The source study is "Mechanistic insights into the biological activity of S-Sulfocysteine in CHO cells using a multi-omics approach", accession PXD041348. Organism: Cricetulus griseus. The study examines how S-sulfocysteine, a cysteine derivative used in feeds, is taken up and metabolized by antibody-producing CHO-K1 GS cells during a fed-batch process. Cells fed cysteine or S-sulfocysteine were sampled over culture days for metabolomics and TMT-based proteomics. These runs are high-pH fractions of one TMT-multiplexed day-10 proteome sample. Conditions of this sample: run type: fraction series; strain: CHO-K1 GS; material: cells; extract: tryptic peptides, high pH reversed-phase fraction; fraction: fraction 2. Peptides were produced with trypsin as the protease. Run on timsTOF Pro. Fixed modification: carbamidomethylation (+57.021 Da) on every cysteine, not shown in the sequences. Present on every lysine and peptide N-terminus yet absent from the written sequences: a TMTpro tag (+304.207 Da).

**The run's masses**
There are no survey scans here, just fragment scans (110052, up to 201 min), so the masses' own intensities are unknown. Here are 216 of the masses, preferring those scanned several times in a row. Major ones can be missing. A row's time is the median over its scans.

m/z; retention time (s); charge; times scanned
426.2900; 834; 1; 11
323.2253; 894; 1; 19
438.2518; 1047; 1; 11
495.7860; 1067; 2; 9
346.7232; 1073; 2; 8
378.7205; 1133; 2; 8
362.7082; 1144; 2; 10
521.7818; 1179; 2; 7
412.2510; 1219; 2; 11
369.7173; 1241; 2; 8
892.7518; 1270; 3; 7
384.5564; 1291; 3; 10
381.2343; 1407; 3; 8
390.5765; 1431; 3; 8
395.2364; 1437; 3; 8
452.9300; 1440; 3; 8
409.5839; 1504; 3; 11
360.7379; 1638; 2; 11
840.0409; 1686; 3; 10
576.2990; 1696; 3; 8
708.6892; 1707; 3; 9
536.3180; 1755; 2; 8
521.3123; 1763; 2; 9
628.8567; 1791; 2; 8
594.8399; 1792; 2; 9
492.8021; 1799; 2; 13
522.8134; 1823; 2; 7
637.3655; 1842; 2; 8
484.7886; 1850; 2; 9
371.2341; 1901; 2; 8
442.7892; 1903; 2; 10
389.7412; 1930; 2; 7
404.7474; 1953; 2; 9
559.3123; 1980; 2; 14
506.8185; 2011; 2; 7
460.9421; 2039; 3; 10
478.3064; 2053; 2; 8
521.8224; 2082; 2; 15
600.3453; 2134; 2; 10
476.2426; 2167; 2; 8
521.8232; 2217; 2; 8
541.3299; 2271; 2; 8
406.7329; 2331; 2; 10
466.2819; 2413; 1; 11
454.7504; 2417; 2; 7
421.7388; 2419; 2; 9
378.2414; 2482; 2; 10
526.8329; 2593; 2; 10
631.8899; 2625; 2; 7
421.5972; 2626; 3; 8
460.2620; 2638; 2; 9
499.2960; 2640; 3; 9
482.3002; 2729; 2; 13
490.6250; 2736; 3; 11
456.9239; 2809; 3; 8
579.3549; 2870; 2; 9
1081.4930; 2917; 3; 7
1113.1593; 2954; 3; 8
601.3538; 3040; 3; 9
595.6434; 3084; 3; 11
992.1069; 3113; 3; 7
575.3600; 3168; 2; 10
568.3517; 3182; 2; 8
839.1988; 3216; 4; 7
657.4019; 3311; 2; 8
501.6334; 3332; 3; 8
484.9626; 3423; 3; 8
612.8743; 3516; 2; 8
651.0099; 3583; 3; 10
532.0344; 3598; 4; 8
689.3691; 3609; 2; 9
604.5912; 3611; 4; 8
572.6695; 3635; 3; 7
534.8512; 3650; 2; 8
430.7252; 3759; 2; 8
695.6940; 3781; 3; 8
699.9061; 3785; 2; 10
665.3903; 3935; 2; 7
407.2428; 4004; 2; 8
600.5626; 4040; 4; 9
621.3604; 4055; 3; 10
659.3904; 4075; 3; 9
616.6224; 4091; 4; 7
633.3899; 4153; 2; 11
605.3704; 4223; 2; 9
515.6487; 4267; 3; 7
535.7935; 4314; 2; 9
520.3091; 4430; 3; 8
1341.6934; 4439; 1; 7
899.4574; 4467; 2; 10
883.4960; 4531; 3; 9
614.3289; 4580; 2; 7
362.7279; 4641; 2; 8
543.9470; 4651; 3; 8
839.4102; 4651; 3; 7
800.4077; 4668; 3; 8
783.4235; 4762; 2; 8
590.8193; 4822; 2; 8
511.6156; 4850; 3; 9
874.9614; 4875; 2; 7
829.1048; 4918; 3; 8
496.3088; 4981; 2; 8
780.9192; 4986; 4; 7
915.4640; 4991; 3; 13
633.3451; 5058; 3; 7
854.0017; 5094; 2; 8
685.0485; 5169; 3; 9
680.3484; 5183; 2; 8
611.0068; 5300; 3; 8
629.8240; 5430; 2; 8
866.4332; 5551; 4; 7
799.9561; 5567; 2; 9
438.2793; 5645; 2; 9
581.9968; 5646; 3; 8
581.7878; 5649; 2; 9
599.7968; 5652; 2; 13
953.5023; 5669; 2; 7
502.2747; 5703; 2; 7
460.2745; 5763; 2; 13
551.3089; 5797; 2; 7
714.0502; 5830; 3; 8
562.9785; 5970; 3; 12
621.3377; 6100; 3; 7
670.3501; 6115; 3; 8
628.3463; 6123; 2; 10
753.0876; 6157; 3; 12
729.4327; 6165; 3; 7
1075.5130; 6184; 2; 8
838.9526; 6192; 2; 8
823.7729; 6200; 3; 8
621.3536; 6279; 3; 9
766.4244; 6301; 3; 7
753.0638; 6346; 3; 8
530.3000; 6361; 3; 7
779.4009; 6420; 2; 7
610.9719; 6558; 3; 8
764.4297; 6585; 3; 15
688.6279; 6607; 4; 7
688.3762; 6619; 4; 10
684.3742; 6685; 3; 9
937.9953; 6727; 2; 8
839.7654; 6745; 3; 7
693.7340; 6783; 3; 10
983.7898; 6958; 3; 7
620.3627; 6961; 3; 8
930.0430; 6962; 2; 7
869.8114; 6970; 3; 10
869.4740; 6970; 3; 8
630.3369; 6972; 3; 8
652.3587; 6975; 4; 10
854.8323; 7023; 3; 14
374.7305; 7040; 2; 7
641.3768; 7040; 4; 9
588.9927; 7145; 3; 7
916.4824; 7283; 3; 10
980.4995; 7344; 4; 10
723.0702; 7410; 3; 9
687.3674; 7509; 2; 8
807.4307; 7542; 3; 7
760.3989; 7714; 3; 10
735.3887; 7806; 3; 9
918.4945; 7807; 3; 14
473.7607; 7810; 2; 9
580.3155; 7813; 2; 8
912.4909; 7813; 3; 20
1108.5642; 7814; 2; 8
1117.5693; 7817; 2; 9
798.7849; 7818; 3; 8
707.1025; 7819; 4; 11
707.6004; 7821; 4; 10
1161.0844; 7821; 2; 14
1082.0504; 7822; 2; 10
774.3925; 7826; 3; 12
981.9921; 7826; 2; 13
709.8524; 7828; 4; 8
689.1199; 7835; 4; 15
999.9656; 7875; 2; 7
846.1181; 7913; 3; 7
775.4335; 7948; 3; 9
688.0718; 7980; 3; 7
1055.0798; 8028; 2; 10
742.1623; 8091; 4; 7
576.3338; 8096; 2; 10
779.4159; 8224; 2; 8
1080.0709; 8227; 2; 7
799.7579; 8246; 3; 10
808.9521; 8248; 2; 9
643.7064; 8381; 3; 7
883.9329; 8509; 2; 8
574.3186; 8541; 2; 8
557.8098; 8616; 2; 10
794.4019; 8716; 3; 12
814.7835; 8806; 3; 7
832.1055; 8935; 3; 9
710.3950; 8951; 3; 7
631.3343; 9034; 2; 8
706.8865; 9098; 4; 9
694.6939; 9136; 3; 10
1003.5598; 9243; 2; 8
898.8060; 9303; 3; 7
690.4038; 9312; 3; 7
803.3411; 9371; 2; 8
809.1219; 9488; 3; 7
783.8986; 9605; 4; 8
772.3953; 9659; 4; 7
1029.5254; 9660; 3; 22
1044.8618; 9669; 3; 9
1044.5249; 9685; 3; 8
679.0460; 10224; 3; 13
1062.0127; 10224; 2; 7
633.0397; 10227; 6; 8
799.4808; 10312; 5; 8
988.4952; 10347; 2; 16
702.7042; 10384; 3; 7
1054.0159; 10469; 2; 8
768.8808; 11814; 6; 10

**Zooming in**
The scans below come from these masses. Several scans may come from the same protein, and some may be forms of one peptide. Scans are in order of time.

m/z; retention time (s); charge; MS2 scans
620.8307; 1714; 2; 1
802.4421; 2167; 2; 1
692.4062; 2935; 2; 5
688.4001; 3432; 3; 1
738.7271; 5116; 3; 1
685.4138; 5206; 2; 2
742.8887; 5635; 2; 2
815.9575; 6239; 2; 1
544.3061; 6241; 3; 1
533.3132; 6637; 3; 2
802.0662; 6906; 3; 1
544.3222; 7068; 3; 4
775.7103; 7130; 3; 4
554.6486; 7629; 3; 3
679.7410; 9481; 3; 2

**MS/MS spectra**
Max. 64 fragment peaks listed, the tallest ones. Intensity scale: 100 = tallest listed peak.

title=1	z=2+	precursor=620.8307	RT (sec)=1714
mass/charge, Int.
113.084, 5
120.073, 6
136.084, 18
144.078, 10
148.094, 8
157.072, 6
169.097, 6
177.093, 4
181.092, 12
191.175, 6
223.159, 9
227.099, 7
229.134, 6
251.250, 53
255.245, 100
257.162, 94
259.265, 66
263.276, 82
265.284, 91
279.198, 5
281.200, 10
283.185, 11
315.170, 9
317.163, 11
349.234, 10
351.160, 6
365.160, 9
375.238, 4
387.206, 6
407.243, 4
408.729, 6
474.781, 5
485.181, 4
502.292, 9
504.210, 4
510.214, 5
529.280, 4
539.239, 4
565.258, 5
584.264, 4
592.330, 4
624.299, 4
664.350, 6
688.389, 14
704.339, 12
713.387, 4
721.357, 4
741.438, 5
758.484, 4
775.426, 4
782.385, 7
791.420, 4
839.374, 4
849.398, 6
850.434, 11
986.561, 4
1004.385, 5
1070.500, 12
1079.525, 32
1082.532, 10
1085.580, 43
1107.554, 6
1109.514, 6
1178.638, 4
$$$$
Interpreted peaks:
624.30: y5
721.36: y6
688.39: b4
775.43: b5
704.34: y6-NH3
502.29: b2-H2O
Possible sequences:
#1 SQPASYQR | 0.55
From: peptidylprolyl isomerase (Ppig, G3GU87), if the peptide is right

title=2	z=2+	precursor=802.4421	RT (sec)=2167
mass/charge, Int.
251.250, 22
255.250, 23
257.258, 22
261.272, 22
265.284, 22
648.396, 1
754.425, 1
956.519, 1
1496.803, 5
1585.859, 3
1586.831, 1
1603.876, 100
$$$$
Interpreted peaks:
754.43: y4
956.52: y6
1603.88: precursor
Possible sequences:
#1 SQQTTSESK | 0.90
From: PHD finger protein 3 (H671_1g2434, A0A061IJH9)

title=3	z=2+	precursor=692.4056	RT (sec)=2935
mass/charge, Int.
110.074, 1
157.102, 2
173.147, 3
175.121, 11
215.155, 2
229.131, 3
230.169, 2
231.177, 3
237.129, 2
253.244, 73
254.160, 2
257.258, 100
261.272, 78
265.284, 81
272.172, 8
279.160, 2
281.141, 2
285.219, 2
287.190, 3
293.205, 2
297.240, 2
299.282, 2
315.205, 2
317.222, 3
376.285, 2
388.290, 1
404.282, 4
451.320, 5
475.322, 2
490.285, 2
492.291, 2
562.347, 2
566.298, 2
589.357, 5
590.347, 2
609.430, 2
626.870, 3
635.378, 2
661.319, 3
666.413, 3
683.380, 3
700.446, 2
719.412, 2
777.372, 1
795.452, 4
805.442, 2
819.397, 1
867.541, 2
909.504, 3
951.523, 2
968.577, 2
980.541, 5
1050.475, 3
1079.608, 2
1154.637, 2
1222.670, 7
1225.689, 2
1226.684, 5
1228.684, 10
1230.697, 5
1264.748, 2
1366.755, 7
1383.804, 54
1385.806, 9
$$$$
Interpreted peaks:
451.32: y1
666.41: y3
795.45: y4
909.50: y5
980.54: y6
404.28: b1
475.32: b2
589.36: b3
805.44: b5
562.35: y2-NH3
376.29: a1
Possible sequences:
#1 VANESQK | 0.85
From: Exocyst complex component 1 (H671_1g3558, A0A061IHG8)

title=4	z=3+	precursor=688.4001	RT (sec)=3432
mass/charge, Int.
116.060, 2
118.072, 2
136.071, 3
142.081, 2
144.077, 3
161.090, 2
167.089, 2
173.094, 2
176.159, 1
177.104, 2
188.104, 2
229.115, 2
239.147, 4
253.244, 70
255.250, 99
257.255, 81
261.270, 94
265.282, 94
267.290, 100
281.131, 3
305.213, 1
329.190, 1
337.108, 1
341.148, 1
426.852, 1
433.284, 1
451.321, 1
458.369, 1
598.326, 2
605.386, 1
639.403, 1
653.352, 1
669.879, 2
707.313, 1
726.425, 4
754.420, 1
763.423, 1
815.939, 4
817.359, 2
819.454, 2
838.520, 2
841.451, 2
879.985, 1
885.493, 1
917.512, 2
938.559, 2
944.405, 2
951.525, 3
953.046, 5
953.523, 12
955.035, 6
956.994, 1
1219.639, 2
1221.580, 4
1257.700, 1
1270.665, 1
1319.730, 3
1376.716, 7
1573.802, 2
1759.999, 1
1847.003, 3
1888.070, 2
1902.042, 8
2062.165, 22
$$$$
Interpreted peaks:
451.32: y1
639.40: y3
726.43: y4
841.45: y5
433.28: b2²⁺
763.42: b8²⁺
1319.73: b6-H2O
754.42: b8-H2O²⁺
305.21: tag ion
Possible sequences:
#1 QKEEVDSTSK | 0.90
From: PHD finger protein 3 (H671_1g2434, A0A061IJH9)

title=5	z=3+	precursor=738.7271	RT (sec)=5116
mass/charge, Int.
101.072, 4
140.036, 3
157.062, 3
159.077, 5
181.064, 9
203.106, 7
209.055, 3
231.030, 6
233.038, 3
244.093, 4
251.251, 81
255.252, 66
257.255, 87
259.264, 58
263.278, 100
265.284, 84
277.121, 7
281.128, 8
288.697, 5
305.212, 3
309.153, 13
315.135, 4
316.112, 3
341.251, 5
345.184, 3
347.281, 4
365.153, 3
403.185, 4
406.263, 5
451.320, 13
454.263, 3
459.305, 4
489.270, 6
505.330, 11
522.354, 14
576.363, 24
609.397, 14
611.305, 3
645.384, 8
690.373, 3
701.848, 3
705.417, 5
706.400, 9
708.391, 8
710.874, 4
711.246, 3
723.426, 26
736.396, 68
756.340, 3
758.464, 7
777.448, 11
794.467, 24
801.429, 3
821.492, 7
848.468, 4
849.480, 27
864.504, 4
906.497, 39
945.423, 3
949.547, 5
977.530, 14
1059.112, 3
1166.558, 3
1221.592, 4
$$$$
Interpreted peaks:
451.32: y1
522.35: y2
609.40: y3
723.43: y4
794.47: y5
406.26: b1
505.33: b2
576.36: b3
736.40: b4
849.48: b5
906.50: b6
977.53: b7
1221.59: b9
705.42: y4-H2O
706.40: y4-NH3
777.45: y5-NH3
848.47: y6-NH3
949.55: a7
316.11: AED internal
101.07: imm(Q)
305.21: tag ion
Possible sequences:
#1 TVACLGAEDQAANSAK | 0.99
From: Peroxisomal membrane protein PEX13 (Pex13, Q9QYL1)

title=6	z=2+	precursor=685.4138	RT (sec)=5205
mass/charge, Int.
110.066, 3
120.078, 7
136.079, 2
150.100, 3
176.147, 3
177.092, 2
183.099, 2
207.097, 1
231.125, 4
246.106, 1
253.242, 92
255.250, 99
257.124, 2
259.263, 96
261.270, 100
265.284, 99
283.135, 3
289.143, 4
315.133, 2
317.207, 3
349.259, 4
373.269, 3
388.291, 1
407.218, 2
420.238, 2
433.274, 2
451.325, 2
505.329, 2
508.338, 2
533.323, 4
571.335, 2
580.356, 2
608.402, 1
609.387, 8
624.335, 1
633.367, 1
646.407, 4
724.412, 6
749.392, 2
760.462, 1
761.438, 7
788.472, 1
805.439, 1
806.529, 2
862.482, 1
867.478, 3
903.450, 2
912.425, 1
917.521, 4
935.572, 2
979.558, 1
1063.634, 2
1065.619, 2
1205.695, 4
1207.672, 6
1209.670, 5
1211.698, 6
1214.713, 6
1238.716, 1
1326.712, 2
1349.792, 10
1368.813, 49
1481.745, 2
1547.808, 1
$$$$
Interpreted peaks:
508.34: y2
609.39: y3
724.41: y4
420.24: b1
533.32: b2
646.41: b3
761.44: b4
862.48: b5
505.33: a2
Possible sequences:
#1 DIIDTGK | 0.85
From: Hypoxanthine-guanine phosphoribosyltransferase (HPRT1, P00494)

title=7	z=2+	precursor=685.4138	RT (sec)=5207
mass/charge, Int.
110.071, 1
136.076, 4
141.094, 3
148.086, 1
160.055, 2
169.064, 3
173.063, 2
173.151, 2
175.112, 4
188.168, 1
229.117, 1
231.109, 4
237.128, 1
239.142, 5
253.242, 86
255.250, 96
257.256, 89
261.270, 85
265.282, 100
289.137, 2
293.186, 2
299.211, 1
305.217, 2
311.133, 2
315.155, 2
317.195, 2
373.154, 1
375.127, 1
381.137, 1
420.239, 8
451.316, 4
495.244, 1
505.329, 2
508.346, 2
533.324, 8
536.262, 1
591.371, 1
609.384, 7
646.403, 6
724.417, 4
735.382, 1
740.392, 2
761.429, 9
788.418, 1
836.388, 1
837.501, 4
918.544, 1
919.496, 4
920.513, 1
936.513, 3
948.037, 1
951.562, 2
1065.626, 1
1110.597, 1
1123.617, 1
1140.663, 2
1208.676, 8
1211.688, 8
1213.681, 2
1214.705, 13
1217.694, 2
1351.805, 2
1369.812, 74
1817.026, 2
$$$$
The same precursor as scan 6 and at about the same time. Shared peaks include that scan's b1, b2, b3, b4, y2, y3 and y4.
Interpreted peaks:
451.32: y1
508.35: y2
609.38: y3
724.42: y4
837.50: y5
420.24: b1
533.32: b2
646.40: b3
761.43: b4
919.50: b6
591.37: y3-H2O
505.33: a2
1369.81: precursor
Possible sequences:
#1 DIIDTGK | 0.85
From: Hypoxanthine-guanine phosphoribosyltransferase (HPRT1, P00494)

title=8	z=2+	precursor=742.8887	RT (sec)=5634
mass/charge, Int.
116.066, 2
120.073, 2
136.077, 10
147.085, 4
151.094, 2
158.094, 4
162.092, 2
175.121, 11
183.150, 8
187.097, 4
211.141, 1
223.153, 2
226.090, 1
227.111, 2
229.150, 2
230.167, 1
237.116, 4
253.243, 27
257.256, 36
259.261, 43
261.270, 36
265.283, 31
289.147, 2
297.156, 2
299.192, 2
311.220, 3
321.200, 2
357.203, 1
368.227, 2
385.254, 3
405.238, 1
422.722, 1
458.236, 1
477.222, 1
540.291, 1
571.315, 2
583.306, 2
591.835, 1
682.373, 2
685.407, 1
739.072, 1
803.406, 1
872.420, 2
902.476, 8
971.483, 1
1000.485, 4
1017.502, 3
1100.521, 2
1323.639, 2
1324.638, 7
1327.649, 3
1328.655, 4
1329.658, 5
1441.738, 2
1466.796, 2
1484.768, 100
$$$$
Interpreted peaks:
175.12: y1
385.25: y3
571.32: y5
803.41: y7
902.48: y8
1017.50: y9
583.31: b2
682.37: b3
971.48: b6
1100.52: b7
158.09: y1-NH3
368.23: y3-NH3
1000.49: y9-NH3
1484.77: precursor
136.08: imm(Y)
Possible sequences:
#1 YDVMTGEPIR | 0.90
From: long-chain-fatty-acid--CoA ligase (Slc27a3, G3HC13)

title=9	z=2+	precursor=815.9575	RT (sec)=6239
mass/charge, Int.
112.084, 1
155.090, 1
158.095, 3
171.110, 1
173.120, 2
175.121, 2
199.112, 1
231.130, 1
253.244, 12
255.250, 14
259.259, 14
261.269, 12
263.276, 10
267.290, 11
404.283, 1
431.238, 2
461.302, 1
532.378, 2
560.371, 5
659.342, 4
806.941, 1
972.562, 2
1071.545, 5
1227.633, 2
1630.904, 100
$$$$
Interpreted peaks:
175.12: y1
431.24: y4
659.34: y6
1071.55: y10
1227.63: y12
404.28: b1
461.30: b2
560.37: b3
972.56: b7
158.10: y1-NH3
532.38: a3
806.94: precursor-H2O²⁺
1630.90: precursor
Possible sequences:
#1 VGVPTVDLDAQGR | 0.90
From: RNA helicase aquarius (Aqr, A0A8C2MRH8)

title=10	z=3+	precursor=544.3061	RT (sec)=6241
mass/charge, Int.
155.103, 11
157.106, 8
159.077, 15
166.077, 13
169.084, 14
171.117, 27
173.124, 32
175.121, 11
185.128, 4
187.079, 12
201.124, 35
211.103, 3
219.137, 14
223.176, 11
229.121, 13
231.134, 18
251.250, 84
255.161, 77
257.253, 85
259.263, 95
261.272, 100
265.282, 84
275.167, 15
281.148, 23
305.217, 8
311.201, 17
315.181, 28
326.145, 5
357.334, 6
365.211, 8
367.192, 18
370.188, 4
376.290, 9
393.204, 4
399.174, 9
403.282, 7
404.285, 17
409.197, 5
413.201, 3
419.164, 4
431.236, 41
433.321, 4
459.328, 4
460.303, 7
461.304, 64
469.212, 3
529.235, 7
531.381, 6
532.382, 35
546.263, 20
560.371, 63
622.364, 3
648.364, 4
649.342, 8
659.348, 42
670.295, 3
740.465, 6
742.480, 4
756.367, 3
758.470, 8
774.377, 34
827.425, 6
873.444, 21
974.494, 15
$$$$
The same neutral mass as scan 9, in a different charge state and at about the same time. Recurring here: scan 9's b1, b2, b3, y1, y4 and y6.
Interpreted peaks:
175.12: y1
431.24: y4
546.26: y5
659.35: y6
774.38: y7
873.44: y8
974.49: y9
404.29: b1
461.30: b2
560.37: b3
758.47: b5
529.24: y5-NH3
756.37: y7-H2O
740.47: b5-H2O
376.29: a1
532.38: a3
413.20: PTVD internal
305.22: tag ion
Possible sequences:
#1 VGVPTVDLDAQGR | 0.99
From: RNA helicase aquarius (Aqr, A0A8C2MRH8)

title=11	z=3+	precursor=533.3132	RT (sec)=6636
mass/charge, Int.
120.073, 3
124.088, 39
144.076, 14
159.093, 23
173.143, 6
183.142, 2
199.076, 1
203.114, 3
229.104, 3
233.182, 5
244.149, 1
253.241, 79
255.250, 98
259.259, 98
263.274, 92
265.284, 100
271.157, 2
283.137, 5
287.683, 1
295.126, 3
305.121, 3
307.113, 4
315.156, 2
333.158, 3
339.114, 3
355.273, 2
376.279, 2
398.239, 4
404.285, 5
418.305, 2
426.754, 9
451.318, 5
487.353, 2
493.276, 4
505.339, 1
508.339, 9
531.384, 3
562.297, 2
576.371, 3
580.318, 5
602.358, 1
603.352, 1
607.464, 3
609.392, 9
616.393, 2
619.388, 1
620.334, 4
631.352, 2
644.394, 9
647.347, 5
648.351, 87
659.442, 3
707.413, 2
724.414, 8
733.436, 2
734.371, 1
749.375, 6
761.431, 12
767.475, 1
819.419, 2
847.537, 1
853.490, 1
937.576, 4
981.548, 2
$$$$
Compared with scan 6, the neutral mass is about 228.10 Da heavier. The peaks in common include that scan's y2, y3 and y4. Shifted by that mass: scan 6's b1 to 648.35 (b3 here), b2 to 761.43 (b4 here).
Interpreted peaks:
451.32: y1
508.34: y2
609.39: y3
724.41: y4
404.29: b1
648.35: b3
761.43: b4
733.44: a4
Possible sequences:
#1 VEDIIDTGK | 0.99
From: Hypoxanthine-guanine phosphoribosyltransferase (HPRT1, P00494)

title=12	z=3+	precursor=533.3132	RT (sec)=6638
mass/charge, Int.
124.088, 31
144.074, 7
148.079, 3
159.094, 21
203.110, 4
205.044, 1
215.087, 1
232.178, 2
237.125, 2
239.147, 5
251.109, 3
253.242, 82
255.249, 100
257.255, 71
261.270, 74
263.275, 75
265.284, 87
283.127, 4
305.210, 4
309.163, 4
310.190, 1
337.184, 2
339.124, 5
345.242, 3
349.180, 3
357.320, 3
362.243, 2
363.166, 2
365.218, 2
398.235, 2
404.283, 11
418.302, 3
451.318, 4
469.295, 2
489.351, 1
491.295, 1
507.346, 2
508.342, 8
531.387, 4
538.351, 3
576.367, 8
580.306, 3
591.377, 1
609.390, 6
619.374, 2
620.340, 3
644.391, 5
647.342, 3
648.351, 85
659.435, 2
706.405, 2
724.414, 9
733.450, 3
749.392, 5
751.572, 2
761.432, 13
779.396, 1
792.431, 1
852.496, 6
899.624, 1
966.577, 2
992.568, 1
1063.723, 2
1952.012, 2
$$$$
Same precursor as scan 11 and at about the same time. Recurring here: scan 11's b1, b3, b4, y1, y2, y3 and y4.
Interpreted peaks:
451.32: y1
508.34: y2
609.39: y3
724.41: y4
404.28: b1
648.35: b3
761.43: b4
591.38: y3-H2O
706.41: y4-H2O
Possible sequences:
#1 VEDIIDTGK | 0.99
From: Hypoxanthine-guanine phosphoribosyltransferase (HPRT1, P00494)

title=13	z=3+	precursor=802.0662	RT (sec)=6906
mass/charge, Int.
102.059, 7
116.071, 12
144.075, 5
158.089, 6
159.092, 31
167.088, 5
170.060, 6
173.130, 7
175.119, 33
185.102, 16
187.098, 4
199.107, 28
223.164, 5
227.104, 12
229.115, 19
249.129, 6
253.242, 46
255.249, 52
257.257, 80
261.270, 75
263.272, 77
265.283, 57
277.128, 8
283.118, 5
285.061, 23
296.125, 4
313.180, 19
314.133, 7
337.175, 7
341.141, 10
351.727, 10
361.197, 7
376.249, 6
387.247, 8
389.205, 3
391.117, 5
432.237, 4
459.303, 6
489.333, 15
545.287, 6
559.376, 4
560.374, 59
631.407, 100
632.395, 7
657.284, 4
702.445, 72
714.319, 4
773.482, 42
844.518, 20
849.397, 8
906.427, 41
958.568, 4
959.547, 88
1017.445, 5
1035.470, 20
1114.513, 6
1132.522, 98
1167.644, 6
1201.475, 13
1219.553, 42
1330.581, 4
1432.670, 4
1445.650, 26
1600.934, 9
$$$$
Interpreted peaks:
175.12: y1
361.20: y2
432.24: y3
849.40: y7
906.43: y8
1035.47: y9
1132.52: y10
1219.55: y11
1445.65: y13
376.25: b1
489.33: b2
560.37: b3
631.41: b4
702.45: b5
773.48: b6
844.52: b7
959.55: b8
1017.45: y9-H2O
1114.51: y10-H2O
1330.58: y12-H2O
714.32: y13-H2O²⁺
1167.64: b10-H2O
199.11: PE-CO internal
227.10: PE internal
296.13: PES-H2O internal
314.13: PES internal
159.09: imm(W)
Possible sequences:
#1 ALAAAAADPESPEGGCSLAWR | 0.99
From: long-chain-fatty-acid--CoA ligase (Slc27a3, G3HC13)

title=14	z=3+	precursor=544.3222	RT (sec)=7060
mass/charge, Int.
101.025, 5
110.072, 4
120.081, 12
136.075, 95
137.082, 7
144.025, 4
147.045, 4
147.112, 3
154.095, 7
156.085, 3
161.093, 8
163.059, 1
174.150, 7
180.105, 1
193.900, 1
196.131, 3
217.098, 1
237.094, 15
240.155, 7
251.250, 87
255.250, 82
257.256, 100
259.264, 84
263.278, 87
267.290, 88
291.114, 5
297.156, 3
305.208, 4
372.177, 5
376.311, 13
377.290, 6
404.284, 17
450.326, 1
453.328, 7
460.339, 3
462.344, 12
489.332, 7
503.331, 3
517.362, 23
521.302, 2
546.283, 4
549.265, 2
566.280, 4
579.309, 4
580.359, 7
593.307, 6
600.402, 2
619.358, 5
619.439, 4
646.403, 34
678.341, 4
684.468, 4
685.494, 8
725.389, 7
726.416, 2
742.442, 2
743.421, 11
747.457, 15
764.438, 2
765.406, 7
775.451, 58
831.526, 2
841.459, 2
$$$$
Interpreted peaks:
580.36: y2
743.42: y3
404.28: b1
517.36: b2
646.40: b3
775.45: b4
747.46: a4
372.18: IEE internal
136.08: imm(Y)
Possible sequences:
#1 VIEEIYEK | 0.98
From: RNA helicase aquarius (Aqr, A0A8C2MRH8)

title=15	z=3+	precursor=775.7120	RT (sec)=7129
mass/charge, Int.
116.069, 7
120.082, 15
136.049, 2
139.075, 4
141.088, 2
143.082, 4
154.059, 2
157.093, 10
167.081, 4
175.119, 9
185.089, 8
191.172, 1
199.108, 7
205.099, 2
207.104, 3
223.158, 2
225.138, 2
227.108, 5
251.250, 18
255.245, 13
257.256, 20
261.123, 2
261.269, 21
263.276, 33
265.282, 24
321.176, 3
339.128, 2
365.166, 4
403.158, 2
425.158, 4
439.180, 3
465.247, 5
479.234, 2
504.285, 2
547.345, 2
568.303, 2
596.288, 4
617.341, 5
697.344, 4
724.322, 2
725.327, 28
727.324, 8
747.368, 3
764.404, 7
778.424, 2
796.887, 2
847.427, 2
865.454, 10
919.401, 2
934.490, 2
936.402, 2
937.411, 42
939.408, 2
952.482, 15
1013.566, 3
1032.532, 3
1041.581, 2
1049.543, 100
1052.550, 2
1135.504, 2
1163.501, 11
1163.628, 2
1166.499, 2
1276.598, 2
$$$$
Interpreted peaks:
175.12: y1
617.34: y5
764.40: y6
865.45: y7
952.48: y8
1049.54: y9
465.25: b1
596.29: b2
725.33: b3
937.41: b5
1163.50: b7
1276.60: b8
747.37: y6-NH3
847.43: y7-H2O
934.49: y8-H2O
919.40: b5-H2O
697.34: a3
1135.50: a7
439.18: EPDP internal
120.08: imm(F)
Possible sequences:
#1 CMEPDPEIPSTFNSLQR | 0.99
From: ADP-ribosylhydrolase ARH3 (Adprs, A0A8C2N2N6)

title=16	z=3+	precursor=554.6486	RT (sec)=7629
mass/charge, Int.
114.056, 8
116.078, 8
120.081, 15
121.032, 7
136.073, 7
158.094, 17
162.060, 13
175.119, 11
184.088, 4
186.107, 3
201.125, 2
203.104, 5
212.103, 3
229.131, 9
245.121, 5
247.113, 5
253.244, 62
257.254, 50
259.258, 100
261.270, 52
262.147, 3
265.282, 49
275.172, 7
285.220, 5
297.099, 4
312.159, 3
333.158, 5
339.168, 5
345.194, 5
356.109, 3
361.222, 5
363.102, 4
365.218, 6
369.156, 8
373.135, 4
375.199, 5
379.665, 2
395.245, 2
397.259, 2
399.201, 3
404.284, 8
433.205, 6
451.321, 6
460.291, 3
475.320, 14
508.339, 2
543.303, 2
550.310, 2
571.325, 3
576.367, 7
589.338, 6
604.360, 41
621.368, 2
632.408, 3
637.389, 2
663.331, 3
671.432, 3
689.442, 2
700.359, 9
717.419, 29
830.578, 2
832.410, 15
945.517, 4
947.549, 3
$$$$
Interpreted peaks:
175.12: y1
262.15: y2
361.22: y3
460.29: y4
589.34: y5
832.41: y7
945.52: y8
404.28: b1
475.32: b2
604.36: b3
158.09: y1-NH3
245.12: y2-NH3
571.33: y5-H2O
700.36: y6-NH3
576.37: a3
373.14: DQE internal
Possible sequences:
#1 VAELLDQEVVSR | 0.99
From: ADP-ribosylhydrolase ARH3 (Adprs, A0A8C2N2N6)

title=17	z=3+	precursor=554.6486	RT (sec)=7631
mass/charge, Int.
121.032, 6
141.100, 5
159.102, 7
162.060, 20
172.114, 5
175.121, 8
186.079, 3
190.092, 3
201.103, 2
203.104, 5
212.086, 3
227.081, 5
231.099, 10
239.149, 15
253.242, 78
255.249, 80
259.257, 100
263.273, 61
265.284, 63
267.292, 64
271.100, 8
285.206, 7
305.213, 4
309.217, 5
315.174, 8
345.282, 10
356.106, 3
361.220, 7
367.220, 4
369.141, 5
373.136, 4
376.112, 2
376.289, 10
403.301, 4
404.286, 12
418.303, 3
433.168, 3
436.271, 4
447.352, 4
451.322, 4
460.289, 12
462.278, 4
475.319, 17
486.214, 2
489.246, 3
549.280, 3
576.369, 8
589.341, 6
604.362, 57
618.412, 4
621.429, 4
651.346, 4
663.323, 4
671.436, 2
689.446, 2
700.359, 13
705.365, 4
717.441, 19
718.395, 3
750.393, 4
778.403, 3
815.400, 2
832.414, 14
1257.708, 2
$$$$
Same precursor as scan 16 and at about the same time. The peaks in common include that scan's b1, b2, b3, y1, y3, y4, y5 and y7.
Interpreted peaks:
175.12: y1
361.22: y3
460.29: y4
589.34: y5
832.41: y7
404.29: b1
475.32: b2
604.36: b3
717.44: b4
700.36: y6-NH3
815.40: y7-NH3
376.29: a1
576.37: a3
373.14: DQE internal
305.21: tag ion
Possible sequences:
#1 VAELLDQEVVSR | 0.99
From: ADP-ribosylhydrolase ARH3 (Adprs, A0A8C2N2N6)

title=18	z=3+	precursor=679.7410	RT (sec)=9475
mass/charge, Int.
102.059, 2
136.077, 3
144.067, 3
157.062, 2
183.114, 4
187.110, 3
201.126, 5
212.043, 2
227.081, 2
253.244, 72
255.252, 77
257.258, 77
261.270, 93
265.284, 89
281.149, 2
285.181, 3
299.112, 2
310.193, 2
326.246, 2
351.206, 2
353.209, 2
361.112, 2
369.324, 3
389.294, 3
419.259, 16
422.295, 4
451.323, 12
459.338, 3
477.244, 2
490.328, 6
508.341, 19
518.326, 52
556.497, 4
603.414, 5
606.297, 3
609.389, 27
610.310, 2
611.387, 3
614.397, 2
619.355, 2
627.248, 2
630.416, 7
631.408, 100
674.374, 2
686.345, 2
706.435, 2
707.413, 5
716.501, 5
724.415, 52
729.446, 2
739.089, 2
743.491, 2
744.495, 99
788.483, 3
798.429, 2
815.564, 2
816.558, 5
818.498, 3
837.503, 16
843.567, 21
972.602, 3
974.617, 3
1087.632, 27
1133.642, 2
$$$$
Compared with scan 11, the neutral mass is about 439.28 Da heavier. Recurring here: scan 11's y1, y2, y3 and y4. Shifted by that mass: scan 11's b1 to 843.57 (b5 here), b3 to 1087.63 (b7 here).
Interpreted peaks:
451.32: y1
508.34: y2
609.39: y3
724.42: y4
837.50: y5
419.26: b1
518.33: b2
631.41: b3
744.50: b4
843.57: b5
972.60: b6
1087.63: b7
490.33: a2
603.41: a3
716.50: a4
815.56: a5
326.25: VLI internal
Possible sequences:
#1 NVLIVEDIIDTGK | 0.99
From: Hypoxanthine-guanine phosphoribosyltransferase (HPRT1, P00494)

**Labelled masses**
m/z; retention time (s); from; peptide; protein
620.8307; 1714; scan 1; SQPASYQR (uncertain); Ppig, if the peptide is right
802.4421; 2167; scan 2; SQQTTSESK; PHD finger protein 3 (A0A061IJH9)
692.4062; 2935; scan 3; VANESQK; Exocyst complex component 1 (A0A061IHG8)
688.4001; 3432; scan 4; QKEEVDSTSK; PHD finger protein 3 (A0A061IJH9)
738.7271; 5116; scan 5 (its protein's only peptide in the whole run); TVACLGAEDQAANSAK; Pex13 (rests on one peptide)
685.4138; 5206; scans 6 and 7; DIIDTGK; HPRT1
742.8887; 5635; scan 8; YDVMTGEPIR; Slc27a3
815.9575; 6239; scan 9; VGVPTVDLDAQGR; Aqr
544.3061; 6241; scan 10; VGVPTVDLDAQGR; Aqr
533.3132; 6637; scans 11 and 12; VEDIIDTGK; HPRT1
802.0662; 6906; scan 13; ALAAAAADPESPEGGCSLAWR; Slc27a3
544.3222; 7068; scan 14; VIEEIYEK; Aqr
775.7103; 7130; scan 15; CMEPDPEIPSTFNSLQR; Adprs
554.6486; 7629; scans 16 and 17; VAELLDQEVVSR; Adprs
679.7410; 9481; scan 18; NVLIVEDIIDTGK; HPRT1

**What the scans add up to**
- Scans 2 and 4: 2 peptides of PHD finger protein 3 (H671_1g2434, A0A061IJH9). These scans cover residues 1129-1138 and 1690-1698 of its 2058 residues.
- Scans 6, 7, 11, 12 and 18: 3 peptides of Hypoxanthine-guanine phosphoribosyltransferase (HPRT1, P00494). These scans cover residues 129-141 of its 218 residues.
- Scans 8 and 13: 2 peptides of long-chain-fatty-acid--CoA ligase (Slc27a3, G3HC13). These scans cover residues 50-70 and 448-457 of its 669 residues.
- Scans 9, 10 and 14: 2 peptides of RNA helicase aquarius (Aqr, A0A8C2MRH8). These scans cover residues 45-52 and 1126-1138 of its 1484 residues.
- Scans 15, 16 and 17: 2 peptides of ADP-ribosylhydrolase ARH3 (Adprs, A0A8C2N2N6). These scans cover residues 254-265 and 292-308 of its 369 residues.